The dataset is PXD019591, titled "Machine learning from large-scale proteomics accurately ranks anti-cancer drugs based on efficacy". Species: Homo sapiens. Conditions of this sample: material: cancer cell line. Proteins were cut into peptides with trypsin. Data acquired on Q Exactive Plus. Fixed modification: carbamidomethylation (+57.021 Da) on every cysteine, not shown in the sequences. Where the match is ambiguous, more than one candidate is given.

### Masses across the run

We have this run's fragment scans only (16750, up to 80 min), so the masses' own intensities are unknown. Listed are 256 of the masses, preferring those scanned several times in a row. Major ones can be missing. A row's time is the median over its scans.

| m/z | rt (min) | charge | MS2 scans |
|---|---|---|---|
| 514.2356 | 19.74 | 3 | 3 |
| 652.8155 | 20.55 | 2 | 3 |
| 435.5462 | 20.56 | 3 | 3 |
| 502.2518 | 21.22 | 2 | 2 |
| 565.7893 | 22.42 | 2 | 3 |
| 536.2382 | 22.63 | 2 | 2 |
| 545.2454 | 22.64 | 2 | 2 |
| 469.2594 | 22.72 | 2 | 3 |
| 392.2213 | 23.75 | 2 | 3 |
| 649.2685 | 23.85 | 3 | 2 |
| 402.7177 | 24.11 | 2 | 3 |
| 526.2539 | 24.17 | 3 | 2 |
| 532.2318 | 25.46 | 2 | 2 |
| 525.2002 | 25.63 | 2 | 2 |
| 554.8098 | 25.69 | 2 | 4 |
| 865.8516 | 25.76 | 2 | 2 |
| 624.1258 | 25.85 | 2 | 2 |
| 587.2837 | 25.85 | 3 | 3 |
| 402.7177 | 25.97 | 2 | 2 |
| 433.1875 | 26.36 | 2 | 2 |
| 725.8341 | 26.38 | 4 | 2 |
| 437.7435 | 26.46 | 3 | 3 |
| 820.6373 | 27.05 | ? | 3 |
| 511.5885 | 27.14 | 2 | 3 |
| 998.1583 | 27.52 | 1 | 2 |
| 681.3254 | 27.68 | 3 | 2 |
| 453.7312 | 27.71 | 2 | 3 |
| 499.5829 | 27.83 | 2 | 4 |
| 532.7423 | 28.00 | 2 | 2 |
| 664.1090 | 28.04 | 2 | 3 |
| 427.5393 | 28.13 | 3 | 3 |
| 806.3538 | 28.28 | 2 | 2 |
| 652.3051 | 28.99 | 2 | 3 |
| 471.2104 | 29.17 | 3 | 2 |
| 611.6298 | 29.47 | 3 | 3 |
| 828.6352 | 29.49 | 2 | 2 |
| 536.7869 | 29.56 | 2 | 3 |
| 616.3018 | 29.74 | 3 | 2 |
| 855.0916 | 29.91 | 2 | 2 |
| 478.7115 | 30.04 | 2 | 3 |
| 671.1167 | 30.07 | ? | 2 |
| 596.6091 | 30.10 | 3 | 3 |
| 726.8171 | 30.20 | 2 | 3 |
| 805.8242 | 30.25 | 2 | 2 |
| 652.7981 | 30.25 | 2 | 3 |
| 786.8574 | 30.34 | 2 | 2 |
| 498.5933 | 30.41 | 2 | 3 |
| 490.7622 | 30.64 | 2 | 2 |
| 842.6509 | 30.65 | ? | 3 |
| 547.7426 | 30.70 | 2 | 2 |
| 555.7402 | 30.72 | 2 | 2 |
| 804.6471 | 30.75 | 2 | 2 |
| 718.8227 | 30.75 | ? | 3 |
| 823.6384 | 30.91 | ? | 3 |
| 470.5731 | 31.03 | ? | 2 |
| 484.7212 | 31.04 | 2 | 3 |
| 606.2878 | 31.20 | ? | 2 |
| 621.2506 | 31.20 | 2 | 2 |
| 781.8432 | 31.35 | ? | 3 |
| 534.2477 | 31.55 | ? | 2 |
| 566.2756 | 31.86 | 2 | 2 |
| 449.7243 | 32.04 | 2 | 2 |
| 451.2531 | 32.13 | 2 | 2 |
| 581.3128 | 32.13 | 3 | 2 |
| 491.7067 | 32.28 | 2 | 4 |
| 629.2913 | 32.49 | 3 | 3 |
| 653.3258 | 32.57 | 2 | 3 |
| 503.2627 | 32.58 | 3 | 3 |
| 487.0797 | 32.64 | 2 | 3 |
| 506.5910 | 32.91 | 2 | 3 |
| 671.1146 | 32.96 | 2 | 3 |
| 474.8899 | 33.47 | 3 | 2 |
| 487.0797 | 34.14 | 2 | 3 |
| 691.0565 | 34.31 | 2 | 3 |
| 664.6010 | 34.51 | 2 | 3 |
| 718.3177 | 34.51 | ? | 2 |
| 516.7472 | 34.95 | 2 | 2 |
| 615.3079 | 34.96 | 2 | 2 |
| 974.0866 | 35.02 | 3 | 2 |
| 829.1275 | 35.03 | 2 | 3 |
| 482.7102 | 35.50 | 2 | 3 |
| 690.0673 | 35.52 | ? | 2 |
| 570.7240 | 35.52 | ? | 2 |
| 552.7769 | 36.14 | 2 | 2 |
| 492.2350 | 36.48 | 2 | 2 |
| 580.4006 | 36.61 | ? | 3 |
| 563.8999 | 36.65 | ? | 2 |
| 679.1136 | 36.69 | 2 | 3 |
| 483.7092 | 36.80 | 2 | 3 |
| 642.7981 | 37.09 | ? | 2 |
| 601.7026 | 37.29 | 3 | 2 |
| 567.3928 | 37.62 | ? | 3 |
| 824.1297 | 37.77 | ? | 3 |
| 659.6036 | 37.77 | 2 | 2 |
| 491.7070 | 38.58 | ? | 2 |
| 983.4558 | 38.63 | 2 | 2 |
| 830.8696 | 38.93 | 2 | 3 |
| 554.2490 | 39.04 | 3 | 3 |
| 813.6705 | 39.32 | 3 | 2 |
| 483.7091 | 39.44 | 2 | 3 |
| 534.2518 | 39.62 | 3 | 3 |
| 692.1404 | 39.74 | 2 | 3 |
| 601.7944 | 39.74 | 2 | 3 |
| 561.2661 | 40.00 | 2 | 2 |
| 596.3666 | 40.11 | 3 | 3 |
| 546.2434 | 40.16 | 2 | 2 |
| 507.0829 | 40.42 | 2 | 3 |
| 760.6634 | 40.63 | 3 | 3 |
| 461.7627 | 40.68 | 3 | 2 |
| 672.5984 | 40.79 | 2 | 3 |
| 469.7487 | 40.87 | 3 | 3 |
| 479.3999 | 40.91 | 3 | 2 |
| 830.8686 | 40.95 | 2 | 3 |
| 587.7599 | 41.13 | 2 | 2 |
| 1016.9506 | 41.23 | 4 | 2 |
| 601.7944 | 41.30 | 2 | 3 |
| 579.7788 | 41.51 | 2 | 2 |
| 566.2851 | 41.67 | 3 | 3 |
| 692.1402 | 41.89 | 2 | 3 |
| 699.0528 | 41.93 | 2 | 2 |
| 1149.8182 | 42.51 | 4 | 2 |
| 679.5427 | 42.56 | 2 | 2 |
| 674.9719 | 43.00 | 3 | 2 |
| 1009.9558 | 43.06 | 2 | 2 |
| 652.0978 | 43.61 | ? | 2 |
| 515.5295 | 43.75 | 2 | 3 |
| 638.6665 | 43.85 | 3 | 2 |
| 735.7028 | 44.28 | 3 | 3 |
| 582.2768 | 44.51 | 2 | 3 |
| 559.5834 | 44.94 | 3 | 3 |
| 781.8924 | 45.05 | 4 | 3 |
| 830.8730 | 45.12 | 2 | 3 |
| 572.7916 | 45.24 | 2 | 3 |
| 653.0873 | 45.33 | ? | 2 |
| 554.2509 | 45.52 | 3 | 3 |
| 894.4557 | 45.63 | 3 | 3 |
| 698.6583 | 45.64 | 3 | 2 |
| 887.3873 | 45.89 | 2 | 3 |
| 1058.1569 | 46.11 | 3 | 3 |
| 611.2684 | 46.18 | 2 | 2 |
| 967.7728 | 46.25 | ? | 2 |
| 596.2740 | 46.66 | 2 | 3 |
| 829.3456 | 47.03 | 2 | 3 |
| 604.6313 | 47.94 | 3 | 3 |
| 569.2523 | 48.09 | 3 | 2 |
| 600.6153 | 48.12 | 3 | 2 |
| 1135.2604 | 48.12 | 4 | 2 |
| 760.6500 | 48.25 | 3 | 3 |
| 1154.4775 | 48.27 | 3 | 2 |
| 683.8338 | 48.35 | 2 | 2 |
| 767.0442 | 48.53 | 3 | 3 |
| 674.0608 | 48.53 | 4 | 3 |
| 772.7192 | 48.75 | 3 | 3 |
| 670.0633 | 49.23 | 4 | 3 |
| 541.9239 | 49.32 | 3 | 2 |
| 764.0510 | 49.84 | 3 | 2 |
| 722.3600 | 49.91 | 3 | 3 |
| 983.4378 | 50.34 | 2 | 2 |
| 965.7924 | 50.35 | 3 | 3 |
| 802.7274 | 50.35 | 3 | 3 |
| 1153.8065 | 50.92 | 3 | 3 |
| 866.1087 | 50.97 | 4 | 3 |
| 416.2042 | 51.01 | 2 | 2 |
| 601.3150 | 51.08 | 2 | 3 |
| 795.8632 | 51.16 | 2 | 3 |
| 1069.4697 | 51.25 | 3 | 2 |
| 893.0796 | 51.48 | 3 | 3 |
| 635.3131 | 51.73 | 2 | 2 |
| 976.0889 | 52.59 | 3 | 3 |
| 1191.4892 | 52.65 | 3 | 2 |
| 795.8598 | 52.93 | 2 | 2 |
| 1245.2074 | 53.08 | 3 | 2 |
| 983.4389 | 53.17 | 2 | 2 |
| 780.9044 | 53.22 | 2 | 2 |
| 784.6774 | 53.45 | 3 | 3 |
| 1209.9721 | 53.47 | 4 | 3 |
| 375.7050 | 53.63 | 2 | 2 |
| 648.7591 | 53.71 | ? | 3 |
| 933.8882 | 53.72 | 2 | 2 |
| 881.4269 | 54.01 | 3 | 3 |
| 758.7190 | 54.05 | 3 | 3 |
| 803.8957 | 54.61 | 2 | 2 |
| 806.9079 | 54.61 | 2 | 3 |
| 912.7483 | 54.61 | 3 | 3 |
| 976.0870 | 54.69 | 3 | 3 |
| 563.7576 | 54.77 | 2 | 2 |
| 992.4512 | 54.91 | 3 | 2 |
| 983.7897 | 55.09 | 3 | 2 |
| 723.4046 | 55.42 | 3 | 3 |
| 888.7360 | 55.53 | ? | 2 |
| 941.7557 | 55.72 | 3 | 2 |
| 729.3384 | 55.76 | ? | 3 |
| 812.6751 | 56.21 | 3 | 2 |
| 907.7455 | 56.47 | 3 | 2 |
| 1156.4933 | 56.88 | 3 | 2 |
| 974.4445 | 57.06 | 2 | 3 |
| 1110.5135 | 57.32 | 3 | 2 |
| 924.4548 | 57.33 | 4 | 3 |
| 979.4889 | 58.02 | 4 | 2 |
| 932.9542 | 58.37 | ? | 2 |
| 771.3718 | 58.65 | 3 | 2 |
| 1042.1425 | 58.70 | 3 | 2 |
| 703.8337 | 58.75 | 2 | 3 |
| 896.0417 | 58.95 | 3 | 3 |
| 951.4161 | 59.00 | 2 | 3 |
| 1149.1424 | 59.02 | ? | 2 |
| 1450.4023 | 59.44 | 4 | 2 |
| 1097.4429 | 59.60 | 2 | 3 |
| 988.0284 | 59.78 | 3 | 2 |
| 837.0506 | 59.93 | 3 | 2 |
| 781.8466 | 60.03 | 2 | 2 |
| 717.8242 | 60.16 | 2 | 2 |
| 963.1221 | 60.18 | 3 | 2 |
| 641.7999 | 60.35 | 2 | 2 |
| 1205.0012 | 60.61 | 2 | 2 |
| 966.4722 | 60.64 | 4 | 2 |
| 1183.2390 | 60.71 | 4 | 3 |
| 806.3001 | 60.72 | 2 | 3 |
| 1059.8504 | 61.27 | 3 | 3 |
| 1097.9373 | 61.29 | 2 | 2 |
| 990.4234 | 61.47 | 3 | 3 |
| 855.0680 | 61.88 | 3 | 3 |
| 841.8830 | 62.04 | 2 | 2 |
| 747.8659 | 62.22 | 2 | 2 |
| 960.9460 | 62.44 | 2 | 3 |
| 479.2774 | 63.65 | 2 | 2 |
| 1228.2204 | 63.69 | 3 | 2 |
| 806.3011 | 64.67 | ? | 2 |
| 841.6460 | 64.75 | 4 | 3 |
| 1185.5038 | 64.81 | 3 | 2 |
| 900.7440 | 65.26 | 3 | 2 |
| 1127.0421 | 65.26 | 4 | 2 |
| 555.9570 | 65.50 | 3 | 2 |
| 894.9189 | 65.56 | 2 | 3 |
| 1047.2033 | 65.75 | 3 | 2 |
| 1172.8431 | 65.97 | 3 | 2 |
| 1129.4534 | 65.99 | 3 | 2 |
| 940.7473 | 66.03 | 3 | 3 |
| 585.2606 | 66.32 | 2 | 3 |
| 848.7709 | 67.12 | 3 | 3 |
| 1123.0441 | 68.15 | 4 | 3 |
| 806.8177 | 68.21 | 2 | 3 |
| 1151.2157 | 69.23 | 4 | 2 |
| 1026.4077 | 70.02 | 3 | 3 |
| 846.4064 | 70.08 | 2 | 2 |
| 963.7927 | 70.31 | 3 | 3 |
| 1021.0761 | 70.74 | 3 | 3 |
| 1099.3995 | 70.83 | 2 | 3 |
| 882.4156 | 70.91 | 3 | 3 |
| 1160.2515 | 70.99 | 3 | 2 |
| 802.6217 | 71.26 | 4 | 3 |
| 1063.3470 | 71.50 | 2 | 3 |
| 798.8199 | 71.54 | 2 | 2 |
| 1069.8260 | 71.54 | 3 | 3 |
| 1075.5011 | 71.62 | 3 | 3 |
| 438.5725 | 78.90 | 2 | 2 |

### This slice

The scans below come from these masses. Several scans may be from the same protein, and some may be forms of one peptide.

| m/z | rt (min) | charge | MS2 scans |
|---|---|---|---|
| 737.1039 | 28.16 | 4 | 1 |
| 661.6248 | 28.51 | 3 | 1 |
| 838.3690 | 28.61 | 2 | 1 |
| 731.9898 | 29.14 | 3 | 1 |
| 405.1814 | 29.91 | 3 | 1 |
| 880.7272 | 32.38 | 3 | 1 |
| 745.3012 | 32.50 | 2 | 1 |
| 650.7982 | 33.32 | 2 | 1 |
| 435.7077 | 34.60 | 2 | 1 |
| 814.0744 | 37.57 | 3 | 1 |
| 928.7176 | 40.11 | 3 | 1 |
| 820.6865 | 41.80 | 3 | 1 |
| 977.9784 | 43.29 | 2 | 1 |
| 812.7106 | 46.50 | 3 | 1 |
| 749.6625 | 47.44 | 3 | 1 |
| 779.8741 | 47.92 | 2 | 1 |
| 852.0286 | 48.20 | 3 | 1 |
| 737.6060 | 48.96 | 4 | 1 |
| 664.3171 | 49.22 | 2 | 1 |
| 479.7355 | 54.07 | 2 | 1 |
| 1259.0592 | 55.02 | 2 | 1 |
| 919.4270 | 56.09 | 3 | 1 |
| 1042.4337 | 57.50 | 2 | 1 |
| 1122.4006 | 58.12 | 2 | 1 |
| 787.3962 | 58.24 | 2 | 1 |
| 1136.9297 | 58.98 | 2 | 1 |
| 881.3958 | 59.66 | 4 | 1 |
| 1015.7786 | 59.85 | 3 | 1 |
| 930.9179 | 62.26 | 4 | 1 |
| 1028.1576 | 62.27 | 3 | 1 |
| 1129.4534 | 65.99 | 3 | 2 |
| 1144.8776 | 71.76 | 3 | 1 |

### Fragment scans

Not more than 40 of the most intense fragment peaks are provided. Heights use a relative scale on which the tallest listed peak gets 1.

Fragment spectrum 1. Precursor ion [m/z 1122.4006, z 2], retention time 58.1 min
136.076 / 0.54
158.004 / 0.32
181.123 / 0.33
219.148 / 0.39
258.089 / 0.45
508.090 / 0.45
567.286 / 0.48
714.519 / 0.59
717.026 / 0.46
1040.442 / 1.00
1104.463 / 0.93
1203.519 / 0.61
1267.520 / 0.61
Peak assignments: 136.076 [Y immonium]; 258.089 [b3-98]; 567.286 [y5]; 1040.442 [y10-64]; 1104.463 [y10]; 1267.520 [y11]
Potential peptides:
1. S[Phospho]MGYDDLDYGMM[Oxidation]SDYGTAR, probability 0.30
2. S[Phospho]MGYDDLDYGM[Oxidation]MSDYGTAR, probability 0.20
3. SMGY[Phospho]DDLDYGM[Oxidation]MSDYGTAR, probability 0.05
Source protein: Catenin delta-1 (CTNND1, O60716), if the peptide is right

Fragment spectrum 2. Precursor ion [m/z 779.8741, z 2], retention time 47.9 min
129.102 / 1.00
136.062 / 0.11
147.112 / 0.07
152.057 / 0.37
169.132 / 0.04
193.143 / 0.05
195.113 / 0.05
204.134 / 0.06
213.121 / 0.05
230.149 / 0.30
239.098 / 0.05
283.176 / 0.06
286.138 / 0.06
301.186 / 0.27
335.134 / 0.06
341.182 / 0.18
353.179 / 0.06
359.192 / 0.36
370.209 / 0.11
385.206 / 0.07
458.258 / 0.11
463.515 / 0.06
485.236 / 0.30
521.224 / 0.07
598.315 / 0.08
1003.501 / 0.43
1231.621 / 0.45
Peak assignments: 129.102 [y1-18]; 147.112 [y1]; 204.134 [y2]; 213.121 [b2-17]; 230.149 [b2]; 283.176 [y3-18]; 301.186 [y3]; 341.182 [b3-18]; 359.192 [b3]; 370.209 [y4-98]; 458.258 [b4]; 485.236 [y5-98]; 521.224 [internal EVYE]; 598.315 [y6-98]; 1003.501 [y9-98]; 1231.621 [y11-98]
Potential peptides:
1. TKEVYELLDS[Phospho]PGK, probability 0.99
Source protein: Bifunctional phosphoribosylaminoimidazole carboxylase/phosphoribosylaminoimidazole succinocarboxamide synthetase (PAICS, P22234)

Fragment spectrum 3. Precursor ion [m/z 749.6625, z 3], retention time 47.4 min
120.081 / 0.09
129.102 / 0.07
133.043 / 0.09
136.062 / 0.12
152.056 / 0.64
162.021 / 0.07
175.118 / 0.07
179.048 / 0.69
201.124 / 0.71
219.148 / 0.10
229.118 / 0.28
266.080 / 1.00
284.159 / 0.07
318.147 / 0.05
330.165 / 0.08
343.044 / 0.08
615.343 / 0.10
Peak assignments: 129.102 [y1-18]; 201.124 [a2]; 229.118 [b2]; 330.165 [b3]; 615.343 [y5]
Potential peptides:
1. DLTSLETTSEMEAGS[Phospho]PENKK, probability 0.40
2. DLTSLETTS[Phospho]EMEAGSPENKK, probability 0.05
Source protein: Terminal uridylyltransferase 7 (TUT7, Q5VYS8), if the peptide is right

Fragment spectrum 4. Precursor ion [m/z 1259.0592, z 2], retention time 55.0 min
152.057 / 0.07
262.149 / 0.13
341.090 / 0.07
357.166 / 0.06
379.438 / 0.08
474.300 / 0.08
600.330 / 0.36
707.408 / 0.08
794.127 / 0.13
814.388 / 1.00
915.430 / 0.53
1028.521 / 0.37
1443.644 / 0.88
Peak assignments: 262.149 [y2]; 341.090 [internal PY[Phospho]]; 474.300 [y4]; 814.388 [y6]; 915.430 [y7]; 1028.521 [y8]; 1443.644 [y12]
Potential peptides:
1. LCDFGSASHVADNDITPY[Phospho]LVSR, probability 0.90
Source protein: Serine/threonine-protein kinase PRP4 homolog (PRP4K, Q13523)

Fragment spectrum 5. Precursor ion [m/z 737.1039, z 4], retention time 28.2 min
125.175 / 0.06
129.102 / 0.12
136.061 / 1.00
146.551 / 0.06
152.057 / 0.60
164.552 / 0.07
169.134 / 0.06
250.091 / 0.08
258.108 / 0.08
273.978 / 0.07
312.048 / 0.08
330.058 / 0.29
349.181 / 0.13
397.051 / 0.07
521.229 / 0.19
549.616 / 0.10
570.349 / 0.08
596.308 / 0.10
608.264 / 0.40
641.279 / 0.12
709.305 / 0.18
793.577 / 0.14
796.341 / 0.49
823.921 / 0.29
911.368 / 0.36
Peak assignments: 258.108 [b2]; 349.181 [y3]; 521.229 [y5]; 596.308 [b11-18^2+]; 608.264 [y6]; 641.279 [y13^2+]; 709.305 [y7]; 796.341 [y8]; 823.921 [b16-18^2+]; 911.368 [y9]
Potential peptides:
1. QEKPAEKPAETPVATSPTATDSTSGDSSR, probability 0.90
Source protein: UV excision repair protein RAD23 homolog B (RAD23B, P54727)

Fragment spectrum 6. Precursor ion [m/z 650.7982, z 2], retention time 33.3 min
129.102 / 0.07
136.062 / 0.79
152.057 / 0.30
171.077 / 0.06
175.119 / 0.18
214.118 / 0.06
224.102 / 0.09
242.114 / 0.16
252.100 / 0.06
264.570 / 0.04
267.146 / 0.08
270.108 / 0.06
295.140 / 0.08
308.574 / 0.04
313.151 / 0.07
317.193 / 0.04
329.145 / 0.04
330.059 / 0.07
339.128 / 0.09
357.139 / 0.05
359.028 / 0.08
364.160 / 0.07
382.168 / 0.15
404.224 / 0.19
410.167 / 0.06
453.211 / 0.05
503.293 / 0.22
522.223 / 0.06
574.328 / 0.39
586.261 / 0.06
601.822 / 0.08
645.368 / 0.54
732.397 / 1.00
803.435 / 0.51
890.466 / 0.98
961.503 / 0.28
Peak assignments: 175.119 [y1]; 242.114 [b3-98]; 313.151 [b4-98]; 317.193 [y3]; 404.224 [y4]; 503.293 [y5]; 574.328 [y6]; 645.368 [y7]; 732.397 [y8]; 803.435 [y9]; 890.466 [y10]; 961.503 [y11]
Potential peptides:
1. AS[Phospho]TASASAAVSAAR, probability 0.80
2. AST[Phospho]ASASAAVSAAR, probability 0.20
Source protein: Serine/threonine-protein kinase MARK2 (MARK2, Q7KZI7)

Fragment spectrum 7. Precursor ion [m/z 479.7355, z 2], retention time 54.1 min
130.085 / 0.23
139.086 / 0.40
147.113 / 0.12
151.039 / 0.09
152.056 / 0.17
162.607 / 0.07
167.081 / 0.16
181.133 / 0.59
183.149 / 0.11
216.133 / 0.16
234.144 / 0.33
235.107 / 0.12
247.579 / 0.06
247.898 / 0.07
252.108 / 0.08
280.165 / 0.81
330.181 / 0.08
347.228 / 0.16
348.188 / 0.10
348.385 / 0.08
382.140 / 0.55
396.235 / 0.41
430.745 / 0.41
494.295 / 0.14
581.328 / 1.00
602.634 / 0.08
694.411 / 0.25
Peak assignments: 130.085 [y1-17]; 147.113 [y1]; 167.081 [b2-98]; 216.133 [y2-18]; 234.144 [y2]; 235.107 [internal SF]; 280.165 [b3-98]; 330.181 [internal ISF-18]; 347.228 [y3]; 348.188 [internal ISF]; 396.235 [y7^2+]; 430.745 [precursor-98^2+]; 494.295 [y4]; 581.328 [y5]; 694.411 [y6]
Potential peptides:
1. S[Phospho]PISFLSK, probability 0.99
Source protein: [F-actin]-monooxygenase MICAL3 (MICAL3, Q7RTP6)

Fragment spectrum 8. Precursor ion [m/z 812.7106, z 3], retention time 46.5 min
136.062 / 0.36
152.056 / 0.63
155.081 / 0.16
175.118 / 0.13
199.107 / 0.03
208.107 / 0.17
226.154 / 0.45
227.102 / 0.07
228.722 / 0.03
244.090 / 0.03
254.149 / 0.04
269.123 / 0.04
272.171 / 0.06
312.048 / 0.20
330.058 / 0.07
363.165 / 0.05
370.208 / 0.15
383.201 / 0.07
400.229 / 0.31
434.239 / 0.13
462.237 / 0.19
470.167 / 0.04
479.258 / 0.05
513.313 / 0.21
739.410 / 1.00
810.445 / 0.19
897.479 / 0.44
Peak assignments: 155.081 [internal PG]; 175.118 [y1]; 199.107 [internal PT]; 208.107 [b2-18]; 227.102 [internal PE]; 244.090 [internal NE]; 254.149 [internal PGV]; 269.123 [internal PNG]; 363.165 [b4-17]; 370.208 [y6^2+]; 383.201 [y3-17]; 400.229 [y3]; 462.237 [b5-17]; 479.258 [b5]; 513.313 [y4]; 739.410 [y6]; 810.445 [y7]; 897.479 [y8]
Potential peptides:
1. QPPGVPNGPSS[Phospho]PTNESAPELPQR, probability 0.60
2. QPPGVPNGPS[Phospho]SPTNESAPELPQR, probability 0.20
3. QPPGVPNGPSSPT[Phospho]NESAPELPQR, probability 0.10
Source protein: WAS/WASL-interacting protein family member 2 (WIPF2, Q8TF74)

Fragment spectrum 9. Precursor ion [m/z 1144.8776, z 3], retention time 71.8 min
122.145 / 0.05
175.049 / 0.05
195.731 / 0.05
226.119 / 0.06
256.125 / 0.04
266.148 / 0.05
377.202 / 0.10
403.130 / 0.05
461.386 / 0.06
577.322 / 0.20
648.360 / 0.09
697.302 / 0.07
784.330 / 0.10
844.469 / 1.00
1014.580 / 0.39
Peak assignments: 377.202 [y3]; 577.322 [y5]; 648.360 [y6]; 844.469 [y8]
Potential peptides:
1. NYGSSSSEVSADSVFPLQS[Phospho]VVDRPPVAVTETK, probability 0.10
2. NYGSSSSEVS[Phospho]ADSVFPLQSVVDRPPVAVTETK, probability 0.05
3. NYGSSSSEVSADS[Phospho]VFPLQSVVDRPPVAVTETK, probability 0.05
4. NYGS[Phospho]SSSEVSADSVFPLQSVVDRPPVAVTETK, probability 0.05
Source protein: DBF4-type zinc finger-containing protein 2 (ZDBF2, Q9HCK1), if the peptide is right

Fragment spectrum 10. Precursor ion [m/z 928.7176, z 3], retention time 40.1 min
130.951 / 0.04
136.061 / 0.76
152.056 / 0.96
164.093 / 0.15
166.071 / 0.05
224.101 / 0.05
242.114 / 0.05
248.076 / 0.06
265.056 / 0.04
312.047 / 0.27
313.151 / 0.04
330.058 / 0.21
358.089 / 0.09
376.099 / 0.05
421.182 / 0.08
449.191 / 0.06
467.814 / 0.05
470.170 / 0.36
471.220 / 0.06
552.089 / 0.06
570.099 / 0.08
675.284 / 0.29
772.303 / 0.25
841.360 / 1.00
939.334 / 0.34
Peak assignments: none made
Potential peptides: unidentified

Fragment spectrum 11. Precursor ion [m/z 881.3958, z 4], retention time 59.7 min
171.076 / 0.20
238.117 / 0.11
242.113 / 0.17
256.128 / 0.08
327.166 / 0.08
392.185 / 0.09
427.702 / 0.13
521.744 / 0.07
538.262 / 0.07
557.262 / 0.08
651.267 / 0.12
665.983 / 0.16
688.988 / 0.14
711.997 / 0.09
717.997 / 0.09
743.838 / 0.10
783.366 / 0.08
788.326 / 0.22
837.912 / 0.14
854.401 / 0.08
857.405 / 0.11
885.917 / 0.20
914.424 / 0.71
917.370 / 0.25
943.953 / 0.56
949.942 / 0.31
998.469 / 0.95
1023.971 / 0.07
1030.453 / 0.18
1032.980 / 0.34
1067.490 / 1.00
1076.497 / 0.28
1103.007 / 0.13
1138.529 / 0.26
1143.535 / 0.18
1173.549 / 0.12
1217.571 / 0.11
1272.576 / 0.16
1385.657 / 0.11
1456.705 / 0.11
Peak assignments: 171.076 [b2-18]; 238.117 [internal APS-18]; 242.113 [b3-18]; 256.128 [internal APS]; 327.166 [internal APSA]; 651.267 [y5]; 665.983 [y19^3+]; 788.326 [y6]; 857.405 [y15^2+]; 885.917 [y16^2+]; 914.424 [y17^2+]; 917.370 [y7]; 949.942 [y18^2+]; 998.469 [y19^2+]; 1030.453 [y8]; 1032.980 [y20-98^2+]; 1076.497 [y21-98^2+]; 1143.535 [y9]; 1272.576 [y10]; 1385.657 [y11]; 1456.705 [y12]
Potential peptides:
1. STAPSAAASASASAAASS[Phospho]PAGGGAEALELLEHCGVCR, probability 0.70
Source protein: Transcription intermediary factor 1-beta (TRIM28, Q13263), if the peptide is right

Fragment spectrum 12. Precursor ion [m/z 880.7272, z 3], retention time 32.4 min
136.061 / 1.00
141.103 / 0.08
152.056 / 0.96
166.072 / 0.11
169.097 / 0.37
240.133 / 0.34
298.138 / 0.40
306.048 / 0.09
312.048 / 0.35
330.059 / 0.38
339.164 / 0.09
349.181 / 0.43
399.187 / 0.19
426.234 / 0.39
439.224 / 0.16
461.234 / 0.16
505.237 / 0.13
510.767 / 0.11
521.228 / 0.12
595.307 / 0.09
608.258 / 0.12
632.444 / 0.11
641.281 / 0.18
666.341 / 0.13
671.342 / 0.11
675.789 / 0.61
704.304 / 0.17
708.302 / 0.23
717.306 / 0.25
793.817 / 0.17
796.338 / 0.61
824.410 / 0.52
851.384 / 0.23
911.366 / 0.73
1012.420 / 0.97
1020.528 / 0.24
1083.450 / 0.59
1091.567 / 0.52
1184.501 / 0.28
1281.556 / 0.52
Compared with scan 5, the neutral mass is about 305.23 Da lighter. Recurring here: that scan's y3, y5, y6, y8, y9 and y13^2+.
Peak assignments: 141.103 [a2]; 169.097 [b2]; 298.138 [b3]; 349.181 [y3]; 399.187 [internal PAET]; 426.234 [b4]; 461.234 [b9^2+]; 510.767 [b10^2+]; 521.228 [y5]; 595.307 [internal PAETPV]; 608.258 [y6]; 641.281 [y13^2+]; 675.789 [y14-98^2+]; 796.338 [y8]; 824.410 [b8]; 911.366 [y9]; 1012.420 [y10]; 1020.528 [b10]; 1083.450 [y11]; 1091.567 [b11]; 1184.501 [y12]; 1281.556 [y13]
Potential peptides:
1. PAEKPAETPVATS[Phospho]PTATDSTSGDSSR, probability 0.95
Source protein: UV excision repair protein RAD23 homolog B (RAD23B, P54727)

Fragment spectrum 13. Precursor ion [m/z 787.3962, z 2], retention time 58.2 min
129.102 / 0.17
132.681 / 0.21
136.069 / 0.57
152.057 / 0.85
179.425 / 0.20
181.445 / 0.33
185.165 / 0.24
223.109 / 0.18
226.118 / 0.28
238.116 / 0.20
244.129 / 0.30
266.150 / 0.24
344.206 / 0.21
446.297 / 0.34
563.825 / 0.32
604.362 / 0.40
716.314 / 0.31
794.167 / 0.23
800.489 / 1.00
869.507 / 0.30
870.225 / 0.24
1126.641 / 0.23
Peak assignments: 129.102 [y1-18]; 223.109 [a2]; 226.118 [internal SVG-18]; 244.129 [internal SVG]; 446.297 [y4]; 563.825 [y12-98^2+]; 604.362 [y6]; 800.489 [y8]; 869.507 [y9-98]; 1126.641 [y12-98]
Potential peptides:
1. YSVGSLS[Phospho]PVSASVLK, probability 0.85
2. YSVGS[Phospho]LSPVSASVLK, probability 0.05
Source protein: Protein DBF4 homolog A (DBF4, Q9UBU7)

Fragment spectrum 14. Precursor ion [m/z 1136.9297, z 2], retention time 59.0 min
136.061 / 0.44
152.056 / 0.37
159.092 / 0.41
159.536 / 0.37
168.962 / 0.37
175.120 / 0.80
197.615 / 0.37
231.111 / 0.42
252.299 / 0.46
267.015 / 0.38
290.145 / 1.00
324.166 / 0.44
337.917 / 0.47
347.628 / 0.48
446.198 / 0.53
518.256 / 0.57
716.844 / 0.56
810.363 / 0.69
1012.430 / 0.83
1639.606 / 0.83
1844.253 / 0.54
Peak assignments: 159.092 [W immonium]; 175.120 [y1]; 290.145 [y2]; 446.198 [b4-98]; 518.256 [y4]; 810.363 [y6]; 1012.430 [y8]
Potential peptides:
1. NTFT[Phospho]AWSDEESDYEIDDR, probability 0.40
2. NTFTAWS[Phospho]DEESDYEIDDR, probability 0.35
3. NT[Phospho]FTAWSDEESDYEIDDR, probability 0.15
Source protein: La-related protein 1 (LARP1, Q6PKG0)

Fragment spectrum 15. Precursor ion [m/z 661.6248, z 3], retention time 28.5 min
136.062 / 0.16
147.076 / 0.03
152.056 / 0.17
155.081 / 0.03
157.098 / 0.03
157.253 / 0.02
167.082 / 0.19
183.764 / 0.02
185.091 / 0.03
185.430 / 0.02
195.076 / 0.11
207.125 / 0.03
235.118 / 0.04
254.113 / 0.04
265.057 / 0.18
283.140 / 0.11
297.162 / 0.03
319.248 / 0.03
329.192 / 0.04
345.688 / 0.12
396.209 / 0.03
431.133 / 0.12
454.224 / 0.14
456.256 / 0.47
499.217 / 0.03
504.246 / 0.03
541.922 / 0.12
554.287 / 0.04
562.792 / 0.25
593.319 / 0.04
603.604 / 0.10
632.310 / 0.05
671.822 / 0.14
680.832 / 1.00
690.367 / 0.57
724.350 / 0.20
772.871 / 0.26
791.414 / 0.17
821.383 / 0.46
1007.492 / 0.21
Peak assignments: 155.081 [internal PG]; 185.091 [y2-18]; 207.125 [internal PH-28]; 235.118 [internal PH]; 254.113 [b3-98]; 265.057 [internal S[Phospho]P]; 283.140 [internal PGQ]; 297.162 [y5^2+]; 345.688 [y6^2+]; 396.209 [y7^2+]; 456.256 [y4]; 504.246 [y9^2+]; 593.319 [y5]; 632.310 [y12^2+]; 671.822 [y13-18^2+]; 680.832 [y13^2+]; 690.367 [y6]; 724.350 [y14^2+]; 772.871 [y15^2+]; 791.414 [y7]; 1007.492 [y9]
Potential peptides:
1. SS[Phospho]PSPSPGQASETPHPRPS, probability 0.70
2. SSPS[Phospho]PSPGQASETPHPRPS, probability 0.15
3. S[Phospho]SPSPSPGQASETPHPRPS, probability 0.10
Source protein: Sulfotransferase 2B1 (SULT2B1, O00204)

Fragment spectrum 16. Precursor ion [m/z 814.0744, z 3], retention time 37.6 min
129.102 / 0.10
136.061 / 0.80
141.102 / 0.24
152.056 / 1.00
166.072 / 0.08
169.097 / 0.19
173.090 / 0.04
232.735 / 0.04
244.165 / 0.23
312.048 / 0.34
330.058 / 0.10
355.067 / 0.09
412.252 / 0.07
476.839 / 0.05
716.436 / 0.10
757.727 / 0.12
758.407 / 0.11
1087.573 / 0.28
Peak assignments: 129.102 [y1-18]; 141.102 [a2]; 169.097 [b2]; 244.165 [y2]; 412.252 [y4]; 1087.573 [y22-98^2+]
Potential peptides:
1. APPTLQAETATKPQATSAPS[Phospho]PAPK, probability 0.40
2. APPTLQAETATKPQATS[Phospho]APSPAPK, probability 0.10
Source protein: Nuclear envelope pore membrane protein POM 121 (POM121, Q96HA1) (or a close relative), if the peptide is right

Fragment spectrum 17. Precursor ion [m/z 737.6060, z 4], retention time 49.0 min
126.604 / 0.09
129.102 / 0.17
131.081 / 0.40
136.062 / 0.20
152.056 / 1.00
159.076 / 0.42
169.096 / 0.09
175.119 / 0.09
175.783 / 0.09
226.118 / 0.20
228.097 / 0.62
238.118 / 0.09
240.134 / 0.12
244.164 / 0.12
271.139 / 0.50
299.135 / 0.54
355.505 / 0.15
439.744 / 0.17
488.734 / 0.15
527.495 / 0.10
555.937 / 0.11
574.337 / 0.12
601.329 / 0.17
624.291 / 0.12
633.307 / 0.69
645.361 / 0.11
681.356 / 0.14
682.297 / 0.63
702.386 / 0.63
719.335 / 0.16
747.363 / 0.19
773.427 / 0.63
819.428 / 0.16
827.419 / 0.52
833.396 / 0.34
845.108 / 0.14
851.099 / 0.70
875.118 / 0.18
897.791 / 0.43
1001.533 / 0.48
Peak assignments: 129.102 [y1-18]; 131.081 [a2]; 159.076 [b2]; 169.096 [internal AP]; 228.097 [b3-98]; 244.164 [y2]; 299.135 [b4-98]; 574.337 [y5]; 645.361 [y6]; 681.356 [b8-98]; 702.386 [y7]; 747.363 [y21^3+]; 773.427 [y8]; 851.099 [y24^3+]; 1001.533 [y10]
Potential peptides:
1. SAS[Phospho]APTLAETEKETAEHLDLAGASSRPK, probability 0.70
2. SASAPT[Phospho]LAETEKETAEHLDLAGASSRPK, probability 0.10
Source protein: a variant or close relative of Liprin-beta-1 (PPFIBP1, Q86W92), if the peptide is right

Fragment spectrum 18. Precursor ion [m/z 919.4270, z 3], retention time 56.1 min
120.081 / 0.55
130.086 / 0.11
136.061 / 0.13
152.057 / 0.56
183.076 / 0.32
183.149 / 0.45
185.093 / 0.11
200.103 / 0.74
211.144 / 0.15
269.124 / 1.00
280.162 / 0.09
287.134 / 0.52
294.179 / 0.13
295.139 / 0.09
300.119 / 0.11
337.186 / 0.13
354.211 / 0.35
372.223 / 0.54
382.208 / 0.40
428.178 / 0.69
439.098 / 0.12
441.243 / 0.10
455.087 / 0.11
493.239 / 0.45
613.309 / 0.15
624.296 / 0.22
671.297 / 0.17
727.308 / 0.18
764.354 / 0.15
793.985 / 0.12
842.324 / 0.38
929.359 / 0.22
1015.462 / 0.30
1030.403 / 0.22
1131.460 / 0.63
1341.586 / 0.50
Peak assignments: 120.081 [F immonium]; 130.086 [y1-17]; 183.076 [b2-17]; 183.149 [internal LP-28]; 185.093 [internal PS]; 200.103 [b2]; 211.144 [internal LP]; 269.124 [b3-18]; 287.134 [b3]; 300.119 [internal PSD]; 354.211 [y3-18]; 372.223 [y3]; 382.208 [b4-18]; 428.178 [internal PSDQ]; 441.243 [y4-98]; 624.296 [internal PSDQPV]; 671.297 [y12^2+]; 727.308 [y6]; 842.324 [y7]; 929.359 [y8]; 1030.403 [y9]; 1131.460 [y10]; 1341.586 [y12]
Potential peptides:
1. AQSLPSDQPVGTFSPLTTSDTSS[Phospho]PQK, probability 0.85
Source protein: Serine/threonine-protein kinase PAK 6 (PAK6, Q9NQU5)

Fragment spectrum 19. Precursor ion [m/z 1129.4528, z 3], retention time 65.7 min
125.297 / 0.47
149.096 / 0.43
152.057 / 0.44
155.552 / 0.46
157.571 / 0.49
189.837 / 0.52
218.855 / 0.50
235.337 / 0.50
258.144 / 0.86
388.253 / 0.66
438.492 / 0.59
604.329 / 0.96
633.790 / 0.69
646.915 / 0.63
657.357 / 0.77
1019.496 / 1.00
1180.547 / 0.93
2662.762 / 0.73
Peak assignments: 258.144 [y2-17]; 388.253 [y3]; 604.329 [y5]; 1019.496 [b9]; 1180.547 [y10]
Potential peptides:
1. LPPTFFCGVCS[Phospho]DTDEDNGNGEDFQSELQK, probability 0.30
2. LPPTFFCGVCSDT[Phospho]DEDNGNGEDFQSELQK, probability 0.25
Source protein: E3 SUMO-protein ligase RanBP2 (RANBP2, P49792), if the peptide is right

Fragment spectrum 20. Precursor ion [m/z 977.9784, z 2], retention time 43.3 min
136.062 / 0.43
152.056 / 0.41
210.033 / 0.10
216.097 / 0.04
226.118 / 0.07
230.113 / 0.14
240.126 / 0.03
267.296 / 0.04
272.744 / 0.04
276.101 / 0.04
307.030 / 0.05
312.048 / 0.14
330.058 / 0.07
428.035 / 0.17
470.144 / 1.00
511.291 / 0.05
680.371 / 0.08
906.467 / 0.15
Peak assignments: 230.113 [y2]; 511.291 [b5-18]; 680.371 [y6]; 906.467 [y8]
Potential peptides:
1. LVNTTIT[Phospho]PEPEPKPQPN, probability 0.50
Source protein: Leucine zipper protein 1 (LUZP1, Q86V48), if the peptide is right

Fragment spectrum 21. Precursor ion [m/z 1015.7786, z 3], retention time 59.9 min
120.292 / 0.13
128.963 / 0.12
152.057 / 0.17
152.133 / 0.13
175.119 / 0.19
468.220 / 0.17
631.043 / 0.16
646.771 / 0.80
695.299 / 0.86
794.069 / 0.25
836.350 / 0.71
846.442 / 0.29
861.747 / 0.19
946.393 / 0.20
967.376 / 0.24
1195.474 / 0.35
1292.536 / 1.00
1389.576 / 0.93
Peak assignments: 175.119 [y1]; 468.220 [internal PAGNQ]; 646.771 [y11^2+]; 695.299 [y12^2+]; 836.350 [y7]; 1195.474 [y10]; 1292.536 [y11]; 1389.576 [y12]
Potential peptides:
1. GAINMGDAFSPAPAGNQGPPPMMGMNMNNR, probability 0.60
Source protein: Paraspeckle component 1 (PSPC1, Q8WXF1), if the peptide is right

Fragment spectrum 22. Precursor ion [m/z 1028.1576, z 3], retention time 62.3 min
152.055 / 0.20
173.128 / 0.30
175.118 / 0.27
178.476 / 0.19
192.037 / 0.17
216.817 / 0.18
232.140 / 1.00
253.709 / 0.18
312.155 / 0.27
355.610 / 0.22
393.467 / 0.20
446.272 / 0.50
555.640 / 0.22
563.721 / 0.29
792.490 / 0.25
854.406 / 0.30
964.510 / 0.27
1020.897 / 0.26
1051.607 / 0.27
Peak assignments: 173.128 [a2]; 175.118 [y1]; 232.140 [y2]; 312.155 [b3-17]; 446.272 [y4]; 964.510 [y8]
Potential peptides:
1. TVQPVAM[Oxidation]GPDGLPVDASSVS[Phospho]NNYIQTLGR, probability 0.20
2. TVQPVAM[Oxidation]GPDGLPVDASS[Phospho]VSNNYIQTLGR, probability 0.20
3. TVQPVAM[Oxidation]GPDGLPVDAS[Phospho]SVSNNYIQTLGR, probability 0.10
4. TVQPVAM[Oxidation]GPDGLPVDASSVSNNY[Phospho]IQTLGR, probability 0.05
Source protein: Catenin delta-1 (CTNND1, O60716), if the peptide is right

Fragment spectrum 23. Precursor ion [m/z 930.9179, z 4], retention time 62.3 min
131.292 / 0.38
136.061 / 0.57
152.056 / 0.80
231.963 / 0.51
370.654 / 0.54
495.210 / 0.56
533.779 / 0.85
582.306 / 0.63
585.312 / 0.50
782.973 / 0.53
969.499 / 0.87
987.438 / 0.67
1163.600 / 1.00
Peak assignments: none made
Potential peptides: no peptide assigned

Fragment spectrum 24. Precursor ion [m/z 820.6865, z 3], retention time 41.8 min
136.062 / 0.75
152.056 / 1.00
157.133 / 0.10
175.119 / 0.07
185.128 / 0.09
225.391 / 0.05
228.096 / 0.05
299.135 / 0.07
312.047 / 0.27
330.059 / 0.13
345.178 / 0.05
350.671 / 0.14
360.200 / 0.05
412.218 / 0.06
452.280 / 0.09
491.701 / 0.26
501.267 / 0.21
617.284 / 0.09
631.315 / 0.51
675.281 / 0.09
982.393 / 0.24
Peak assignments: 157.133 [a2]; 175.119 [y1]; 185.128 [b2]; 299.135 [internal PGGS]; 345.178 [internal SSAV]; 350.671 [y7-98^2+]; 360.200 [y3]; 412.218 [b5-18]; 491.701 [y9^2+]; 631.315 [y6]; 675.281 [y14-98^2+]; 982.393 [y9]
Potential peptides:
1. ALSSAVQASPTS[Phospho]PGGSPSS[Phospho]PSSGQR, probability 0.35
2. ALSSAVQAS[Phospho]PTSPGGSPSS[Phospho]PSSGQR, probability 0.20
3. ALSSAVQASPTSPGGS[Phospho]PSS[Phospho]PSSGQR, probability 0.15
4. ALSS[Phospho]AVQASPTSPGGSPSS[Phospho]PSSGQR, probability 0.05
Source protein: Histone-lysine N-methyltransferase 2A (KMT2A, Q03164), if the peptide is right

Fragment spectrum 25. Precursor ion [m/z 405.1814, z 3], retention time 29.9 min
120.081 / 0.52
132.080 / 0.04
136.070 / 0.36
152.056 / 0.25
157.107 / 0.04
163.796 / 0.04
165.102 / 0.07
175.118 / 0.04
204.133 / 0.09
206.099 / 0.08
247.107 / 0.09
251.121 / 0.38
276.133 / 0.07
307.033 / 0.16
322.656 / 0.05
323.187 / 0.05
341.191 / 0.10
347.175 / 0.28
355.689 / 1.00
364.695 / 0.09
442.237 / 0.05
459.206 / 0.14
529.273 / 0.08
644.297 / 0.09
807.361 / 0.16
Peak assignments: none made
Potential peptides: none found

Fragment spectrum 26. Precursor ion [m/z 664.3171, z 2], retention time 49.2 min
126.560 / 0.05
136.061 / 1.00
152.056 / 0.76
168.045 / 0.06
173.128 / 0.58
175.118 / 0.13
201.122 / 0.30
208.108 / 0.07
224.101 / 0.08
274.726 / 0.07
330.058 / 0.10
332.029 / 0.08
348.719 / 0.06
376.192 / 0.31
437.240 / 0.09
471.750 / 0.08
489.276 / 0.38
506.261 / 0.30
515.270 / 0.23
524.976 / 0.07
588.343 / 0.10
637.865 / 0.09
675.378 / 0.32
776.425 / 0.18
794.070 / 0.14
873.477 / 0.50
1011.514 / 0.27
Peak assignments: 173.128 [a2]; 175.118 [y1]; 201.122 [b2]; 376.192 [y4]; 437.240 [y9^2+]; 471.750 [y10-98^2+]; 489.276 [y5]; 515.270 [y11-98^2+]; 588.343 [y6]; 675.378 [y7]; 776.425 [y8]; 873.477 [y9]
Potential peptides:
1. SLSS[Phospho]PTSVLGGSR, probability 0.95
2. SLS[Phospho]SPTSVLGGSR, probability 0.05
Source protein: Pericentrin (PCNT, O95613)

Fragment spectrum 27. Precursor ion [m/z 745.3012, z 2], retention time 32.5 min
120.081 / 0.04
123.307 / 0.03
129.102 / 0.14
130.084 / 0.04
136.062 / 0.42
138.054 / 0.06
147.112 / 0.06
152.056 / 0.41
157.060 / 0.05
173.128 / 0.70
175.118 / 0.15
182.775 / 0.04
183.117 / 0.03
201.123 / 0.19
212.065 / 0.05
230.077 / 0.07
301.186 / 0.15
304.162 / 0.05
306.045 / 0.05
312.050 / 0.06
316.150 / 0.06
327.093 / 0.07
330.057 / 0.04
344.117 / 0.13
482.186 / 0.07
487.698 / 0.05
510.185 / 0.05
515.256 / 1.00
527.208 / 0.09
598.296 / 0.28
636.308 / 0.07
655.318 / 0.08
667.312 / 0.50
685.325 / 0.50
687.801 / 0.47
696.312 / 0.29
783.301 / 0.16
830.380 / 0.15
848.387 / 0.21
Peak assignments: 173.128 [a2]; 175.118 [y1]; 201.123 [b2]; 230.077 [internal DN]; 304.162 [y2]; 316.150 [b3]; 344.117 [internal DNN]; 515.256 [y4]; 527.208 [b5-17]; 598.296 [y5-98]; 685.325 [y6-98]; 696.312 [precursor-98^2+]; 783.301 [y6]; 848.387 [y7-98]
Potential peptides:
1. SLDNNYST[Phospho]PNER, probability 0.95
Source protein: Catenin delta-1 (CTNND1, O60716)

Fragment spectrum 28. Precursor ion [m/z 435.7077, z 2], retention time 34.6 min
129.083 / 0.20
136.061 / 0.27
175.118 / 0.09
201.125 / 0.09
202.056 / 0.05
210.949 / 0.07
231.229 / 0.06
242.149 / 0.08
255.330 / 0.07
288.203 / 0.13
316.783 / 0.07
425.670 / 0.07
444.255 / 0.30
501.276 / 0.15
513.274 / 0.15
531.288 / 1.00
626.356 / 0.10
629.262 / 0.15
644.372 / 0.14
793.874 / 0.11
Peak assignments: 175.118 [y1]; 201.125 [internal LS]; 242.149 [b3]; 288.203 [y2]; 444.255 [y4-98]; 531.288 [y5-98]; 629.262 [y5]; 644.372 [y6-98]
Potential peptides:
1. GALSSS[Phospho]LR, probability 0.70
2. GALSS[Phospho]SLR, probability 0.25
Source protein: IQ motif and SEC7 domain-containing protein 2 (IQSEC2, Q5JU85)

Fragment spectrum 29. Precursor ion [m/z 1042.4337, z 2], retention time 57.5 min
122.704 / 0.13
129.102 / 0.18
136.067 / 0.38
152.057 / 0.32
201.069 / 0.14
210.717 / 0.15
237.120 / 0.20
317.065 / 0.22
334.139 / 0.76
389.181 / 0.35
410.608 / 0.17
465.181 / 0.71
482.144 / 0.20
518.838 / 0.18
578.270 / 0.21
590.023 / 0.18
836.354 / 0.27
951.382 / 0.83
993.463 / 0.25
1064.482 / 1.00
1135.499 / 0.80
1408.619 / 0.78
Peak assignments: 129.102 [y1-18]; 237.120 [a2]; 334.139 [b3-98]; 465.181 [b4-98]; 578.270 [b5-98]; 836.354 [y7]; 951.382 [y8]; 1064.482 [y9]; 1135.499 [y10]; 1408.619 [y12]
Potential peptides:
1. TYS[Phospho]MICLAIDDDDKTDK, probability 0.65
2. T[Phospho]YSMICLAIDDDDKTDK, probability 0.25
Source protein: Rhophilin-2 (RHPN2, Q8IUC4)

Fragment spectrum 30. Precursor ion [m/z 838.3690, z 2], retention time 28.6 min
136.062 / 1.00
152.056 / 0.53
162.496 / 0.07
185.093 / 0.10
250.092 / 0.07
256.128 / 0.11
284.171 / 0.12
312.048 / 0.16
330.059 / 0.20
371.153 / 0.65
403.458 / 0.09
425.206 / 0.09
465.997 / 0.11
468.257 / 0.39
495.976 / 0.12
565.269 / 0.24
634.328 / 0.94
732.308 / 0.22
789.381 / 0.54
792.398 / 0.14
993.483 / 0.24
Peak assignments: 185.093 [b2]; 256.128 [b3]; 284.171 [y2]; 371.153 [b4]; 468.257 [y4]; 634.328 [y6-98]; 732.308 [y6]; 789.381 [precursor-98^2+]; 792.398 [y8-98]; 993.483 [y10-98]
Potential peptides:
1. PSADLTNSSAPS[Phospho]PSHK, probability 0.95
Source protein: Serine/threonine-protein kinase MARK2 (MARK2, Q7KZI7)

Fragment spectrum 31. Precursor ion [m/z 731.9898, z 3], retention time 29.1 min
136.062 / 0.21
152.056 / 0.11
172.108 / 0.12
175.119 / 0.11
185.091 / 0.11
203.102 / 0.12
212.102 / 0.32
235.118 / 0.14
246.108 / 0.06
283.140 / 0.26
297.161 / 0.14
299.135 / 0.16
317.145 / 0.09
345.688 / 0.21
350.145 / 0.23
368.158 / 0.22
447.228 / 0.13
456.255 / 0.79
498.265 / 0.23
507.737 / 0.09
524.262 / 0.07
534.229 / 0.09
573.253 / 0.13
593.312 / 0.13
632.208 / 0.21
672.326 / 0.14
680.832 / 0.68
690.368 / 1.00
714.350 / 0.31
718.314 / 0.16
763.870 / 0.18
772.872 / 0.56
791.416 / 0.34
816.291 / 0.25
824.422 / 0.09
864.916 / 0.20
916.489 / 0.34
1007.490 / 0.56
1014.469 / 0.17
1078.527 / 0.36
Peak assignments: 185.091 [y2-18]; 203.102 [y2]; 212.102 [b2]; 235.118 [internal PH]; 283.140 [internal PGQ]; 297.161 [y5^2+]; 299.135 [b3]; 345.688 [y6^2+]; 368.158 [b4-98]; 456.255 [y4]; 593.312 [y5]; 632.208 [b6-18]; 672.326 [y13-17^2+]; 680.832 [y13^2+]; 690.368 [y6]; 763.870 [y15-18^2+]; 772.872 [y15^2+]; 791.416 [y7]; 816.291 [b8-18]; 864.916 [y17^2+]; 1007.490 [y9]; 1078.527 [y10]
Potential peptides:
1. PNSS[Phospho]PSPSPGQASETPHPRPS, probability 0.95
Source protein: Sulfotransferase 2B1 (SULT2B1, O00204)

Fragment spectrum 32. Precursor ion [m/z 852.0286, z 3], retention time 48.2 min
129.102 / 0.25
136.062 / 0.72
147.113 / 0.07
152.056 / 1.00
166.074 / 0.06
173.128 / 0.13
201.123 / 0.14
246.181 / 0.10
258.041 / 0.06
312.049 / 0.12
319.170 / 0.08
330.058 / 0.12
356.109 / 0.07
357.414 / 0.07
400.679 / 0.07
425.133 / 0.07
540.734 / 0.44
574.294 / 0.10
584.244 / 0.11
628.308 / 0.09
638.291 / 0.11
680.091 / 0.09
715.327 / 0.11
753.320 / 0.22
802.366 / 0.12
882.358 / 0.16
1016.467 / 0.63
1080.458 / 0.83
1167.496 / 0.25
Peak assignments: 173.128 [a2]; 201.123 [b2]; 319.170 [y3]; 540.734 [y10^2+]; 574.294 [y6-64]; 584.244 [y11^2+]; 638.291 [y6]; 753.320 [y7]; 802.366 [b8-98]; 882.358 [y8]; 1016.467 [y10-64]; 1080.458 [y10]; 1167.496 [y11]
Potential peptides:
1. SLSKS[Phospho]DSDLLTCSPTEDATM[Oxidation]GSR, probability 0.30
2. SLSKSDS[Phospho]DLLTCSPTEDATM[Oxidation]GSR, probability 0.25
3. SLS[Phospho]KSDSDLLTCSPTEDATM[Oxidation]GSR, probability 0.25
Source protein: Ankyrin repeat and SAM domain-containing protein 1A (ANKS1A, Q92625)

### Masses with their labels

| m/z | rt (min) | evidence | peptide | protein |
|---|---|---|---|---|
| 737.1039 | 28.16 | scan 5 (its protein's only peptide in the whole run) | QEKPAEKPAETPVATSPTATDSTSGDSSR | RAD23B (rests on one peptide) |
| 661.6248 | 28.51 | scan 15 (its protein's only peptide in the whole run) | SS[Phospho]PSPSPGQASETPHPRPS (site uncertain) | SULT2B1 (rests on one peptide) |
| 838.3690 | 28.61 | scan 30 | PSADLTNSSAPS[Phospho]PSHK | MARK2 |
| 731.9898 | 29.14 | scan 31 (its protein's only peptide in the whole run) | PNSS[Phospho]PSPSPGQASETPHPRPS | SULT2B1 (rests on one peptide) |
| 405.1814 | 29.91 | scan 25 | unassigned | - |
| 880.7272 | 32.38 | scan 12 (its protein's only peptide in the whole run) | PAEKPAETPVATS[Phospho]PTATDSTSGDSSR | RAD23B (rests on one peptide) |
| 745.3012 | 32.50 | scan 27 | SLDNNYST[Phospho]PNER | CTNND1 |
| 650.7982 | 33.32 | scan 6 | AS[Phospho]TASASAAVSAAR (site uncertain) | MARK2 |
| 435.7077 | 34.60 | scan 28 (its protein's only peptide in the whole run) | GALSSS[Phospho]LR (site uncertain) | IQSEC2 (rests on one peptide) |
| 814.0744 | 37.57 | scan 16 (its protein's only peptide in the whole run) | APPTLQAETATKPQATSAPS[Phospho]PAPK (only a guess) | POM121 (or a close relative), if the peptide is right (rests on one peptide) |
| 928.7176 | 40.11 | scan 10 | unassigned | - |
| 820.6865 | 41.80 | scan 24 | ALSSAVQASPTS[Phospho]PGGSPSS[Phospho]PSSGQR (only a guess) | KMT2A, if the peptide is right |
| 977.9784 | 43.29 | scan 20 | LVNTTIT[Phospho]PEPEPKPQPN (uncertain) | LUZP1, if the peptide is right |
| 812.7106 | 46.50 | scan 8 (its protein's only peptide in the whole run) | QPPGVPNGPSS[Phospho]PTNESAPELPQR (site uncertain) | WIPF2 (rests on one peptide) |
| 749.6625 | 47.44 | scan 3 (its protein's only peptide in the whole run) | DLTSLETTSEMEAGS[Phospho]PENKK (only a guess) | TUT7, if the peptide is right (rests on one peptide) |
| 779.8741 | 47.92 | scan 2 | TKEVYELLDS[Phospho]PGK | PAICS |
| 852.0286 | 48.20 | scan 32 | SLSKS[Phospho]DSDLLTCSPTEDATM[Oxidation]GSR (site uncertain) | ANKS1A |
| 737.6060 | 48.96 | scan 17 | SAS[Phospho]APTLAETEKETAEHLDLAGASSRPK (uncertain) | a variant or close relative of PPFIBP1, if the peptide is right |
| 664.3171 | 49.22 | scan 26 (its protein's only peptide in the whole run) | SLSS[Phospho]PTSVLGGSR (site uncertain) | PCNT (rests on one peptide) |
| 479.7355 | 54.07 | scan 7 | S[Phospho]PISFLSK | MICAL3 |
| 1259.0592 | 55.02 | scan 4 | LCDFGSASHVADNDITPY[Phospho]LVSR | PRP4K |
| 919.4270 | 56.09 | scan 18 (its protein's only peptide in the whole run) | AQSLPSDQPVGTFSPLTTSDTSS[Phospho]PQK | PAK6 (rests on one peptide) |
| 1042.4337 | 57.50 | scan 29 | TYS[Phospho]MICLAIDDDDKTDK (site uncertain) | RHPN2 |
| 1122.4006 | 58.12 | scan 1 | S[Phospho]MGYDDLDYGMM[Oxidation]SDYGTAR (only a guess) | CTNND1, if the peptide is right |
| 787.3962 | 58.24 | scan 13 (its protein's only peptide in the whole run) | YSVGSLS[Phospho]PVSASVLK (site uncertain) | DBF4 (rests on one peptide) |
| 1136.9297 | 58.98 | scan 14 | NTFT[Phospho]AWSDEESDYEIDDR (site uncertain) | LARP1 |
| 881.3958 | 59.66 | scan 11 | STAPSAAASASASAAASS[Phospho]PAGGGAEALELLEHCGVCR (uncertain) | TRIM28, if the peptide is right |
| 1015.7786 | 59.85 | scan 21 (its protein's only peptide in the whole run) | GAINMGDAFSPAPAGNQGPPPMMGMNMNNR (uncertain) | PSPC1, if the peptide is right (rests on one peptide) |
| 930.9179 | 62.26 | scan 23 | unassigned | - |
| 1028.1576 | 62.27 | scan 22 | TVQPVAM[Oxidation]GPDGLPVDASSVS[Phospho]NNYIQTLGR (only a guess) | CTNND1, if the peptide is right |
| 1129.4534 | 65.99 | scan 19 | LPPTFFCGVCS[Phospho]DTDEDNGNGEDFQSELQK (only a guess) | RANBP2, if the peptide is right |
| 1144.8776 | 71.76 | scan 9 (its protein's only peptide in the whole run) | NYGSSSSEVSADSVFPLQS[Phospho]VVDRPPVAVTETK (only a guess) | ZDBF2, if the peptide is right (rests on one peptide) |

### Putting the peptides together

- Scans 5 and 12: 2 peptides of UV excision repair protein RAD23 homolog B (RAD23B, P54727). These scans cover residues 145-173 of its 409 residues.
- Scans 6 and 30: 2 peptides of Serine/threonine-protein kinase MARK2 (MARK2, Q7KZI7). These scans cover residues 379-394 and 513-526 of its 788 residues.
- Scans 15 and 31: 2 peptides of Sulfotransferase 2B1 (SULT2B1, O00204). These scans cover residues 345-365 of its 365 residues.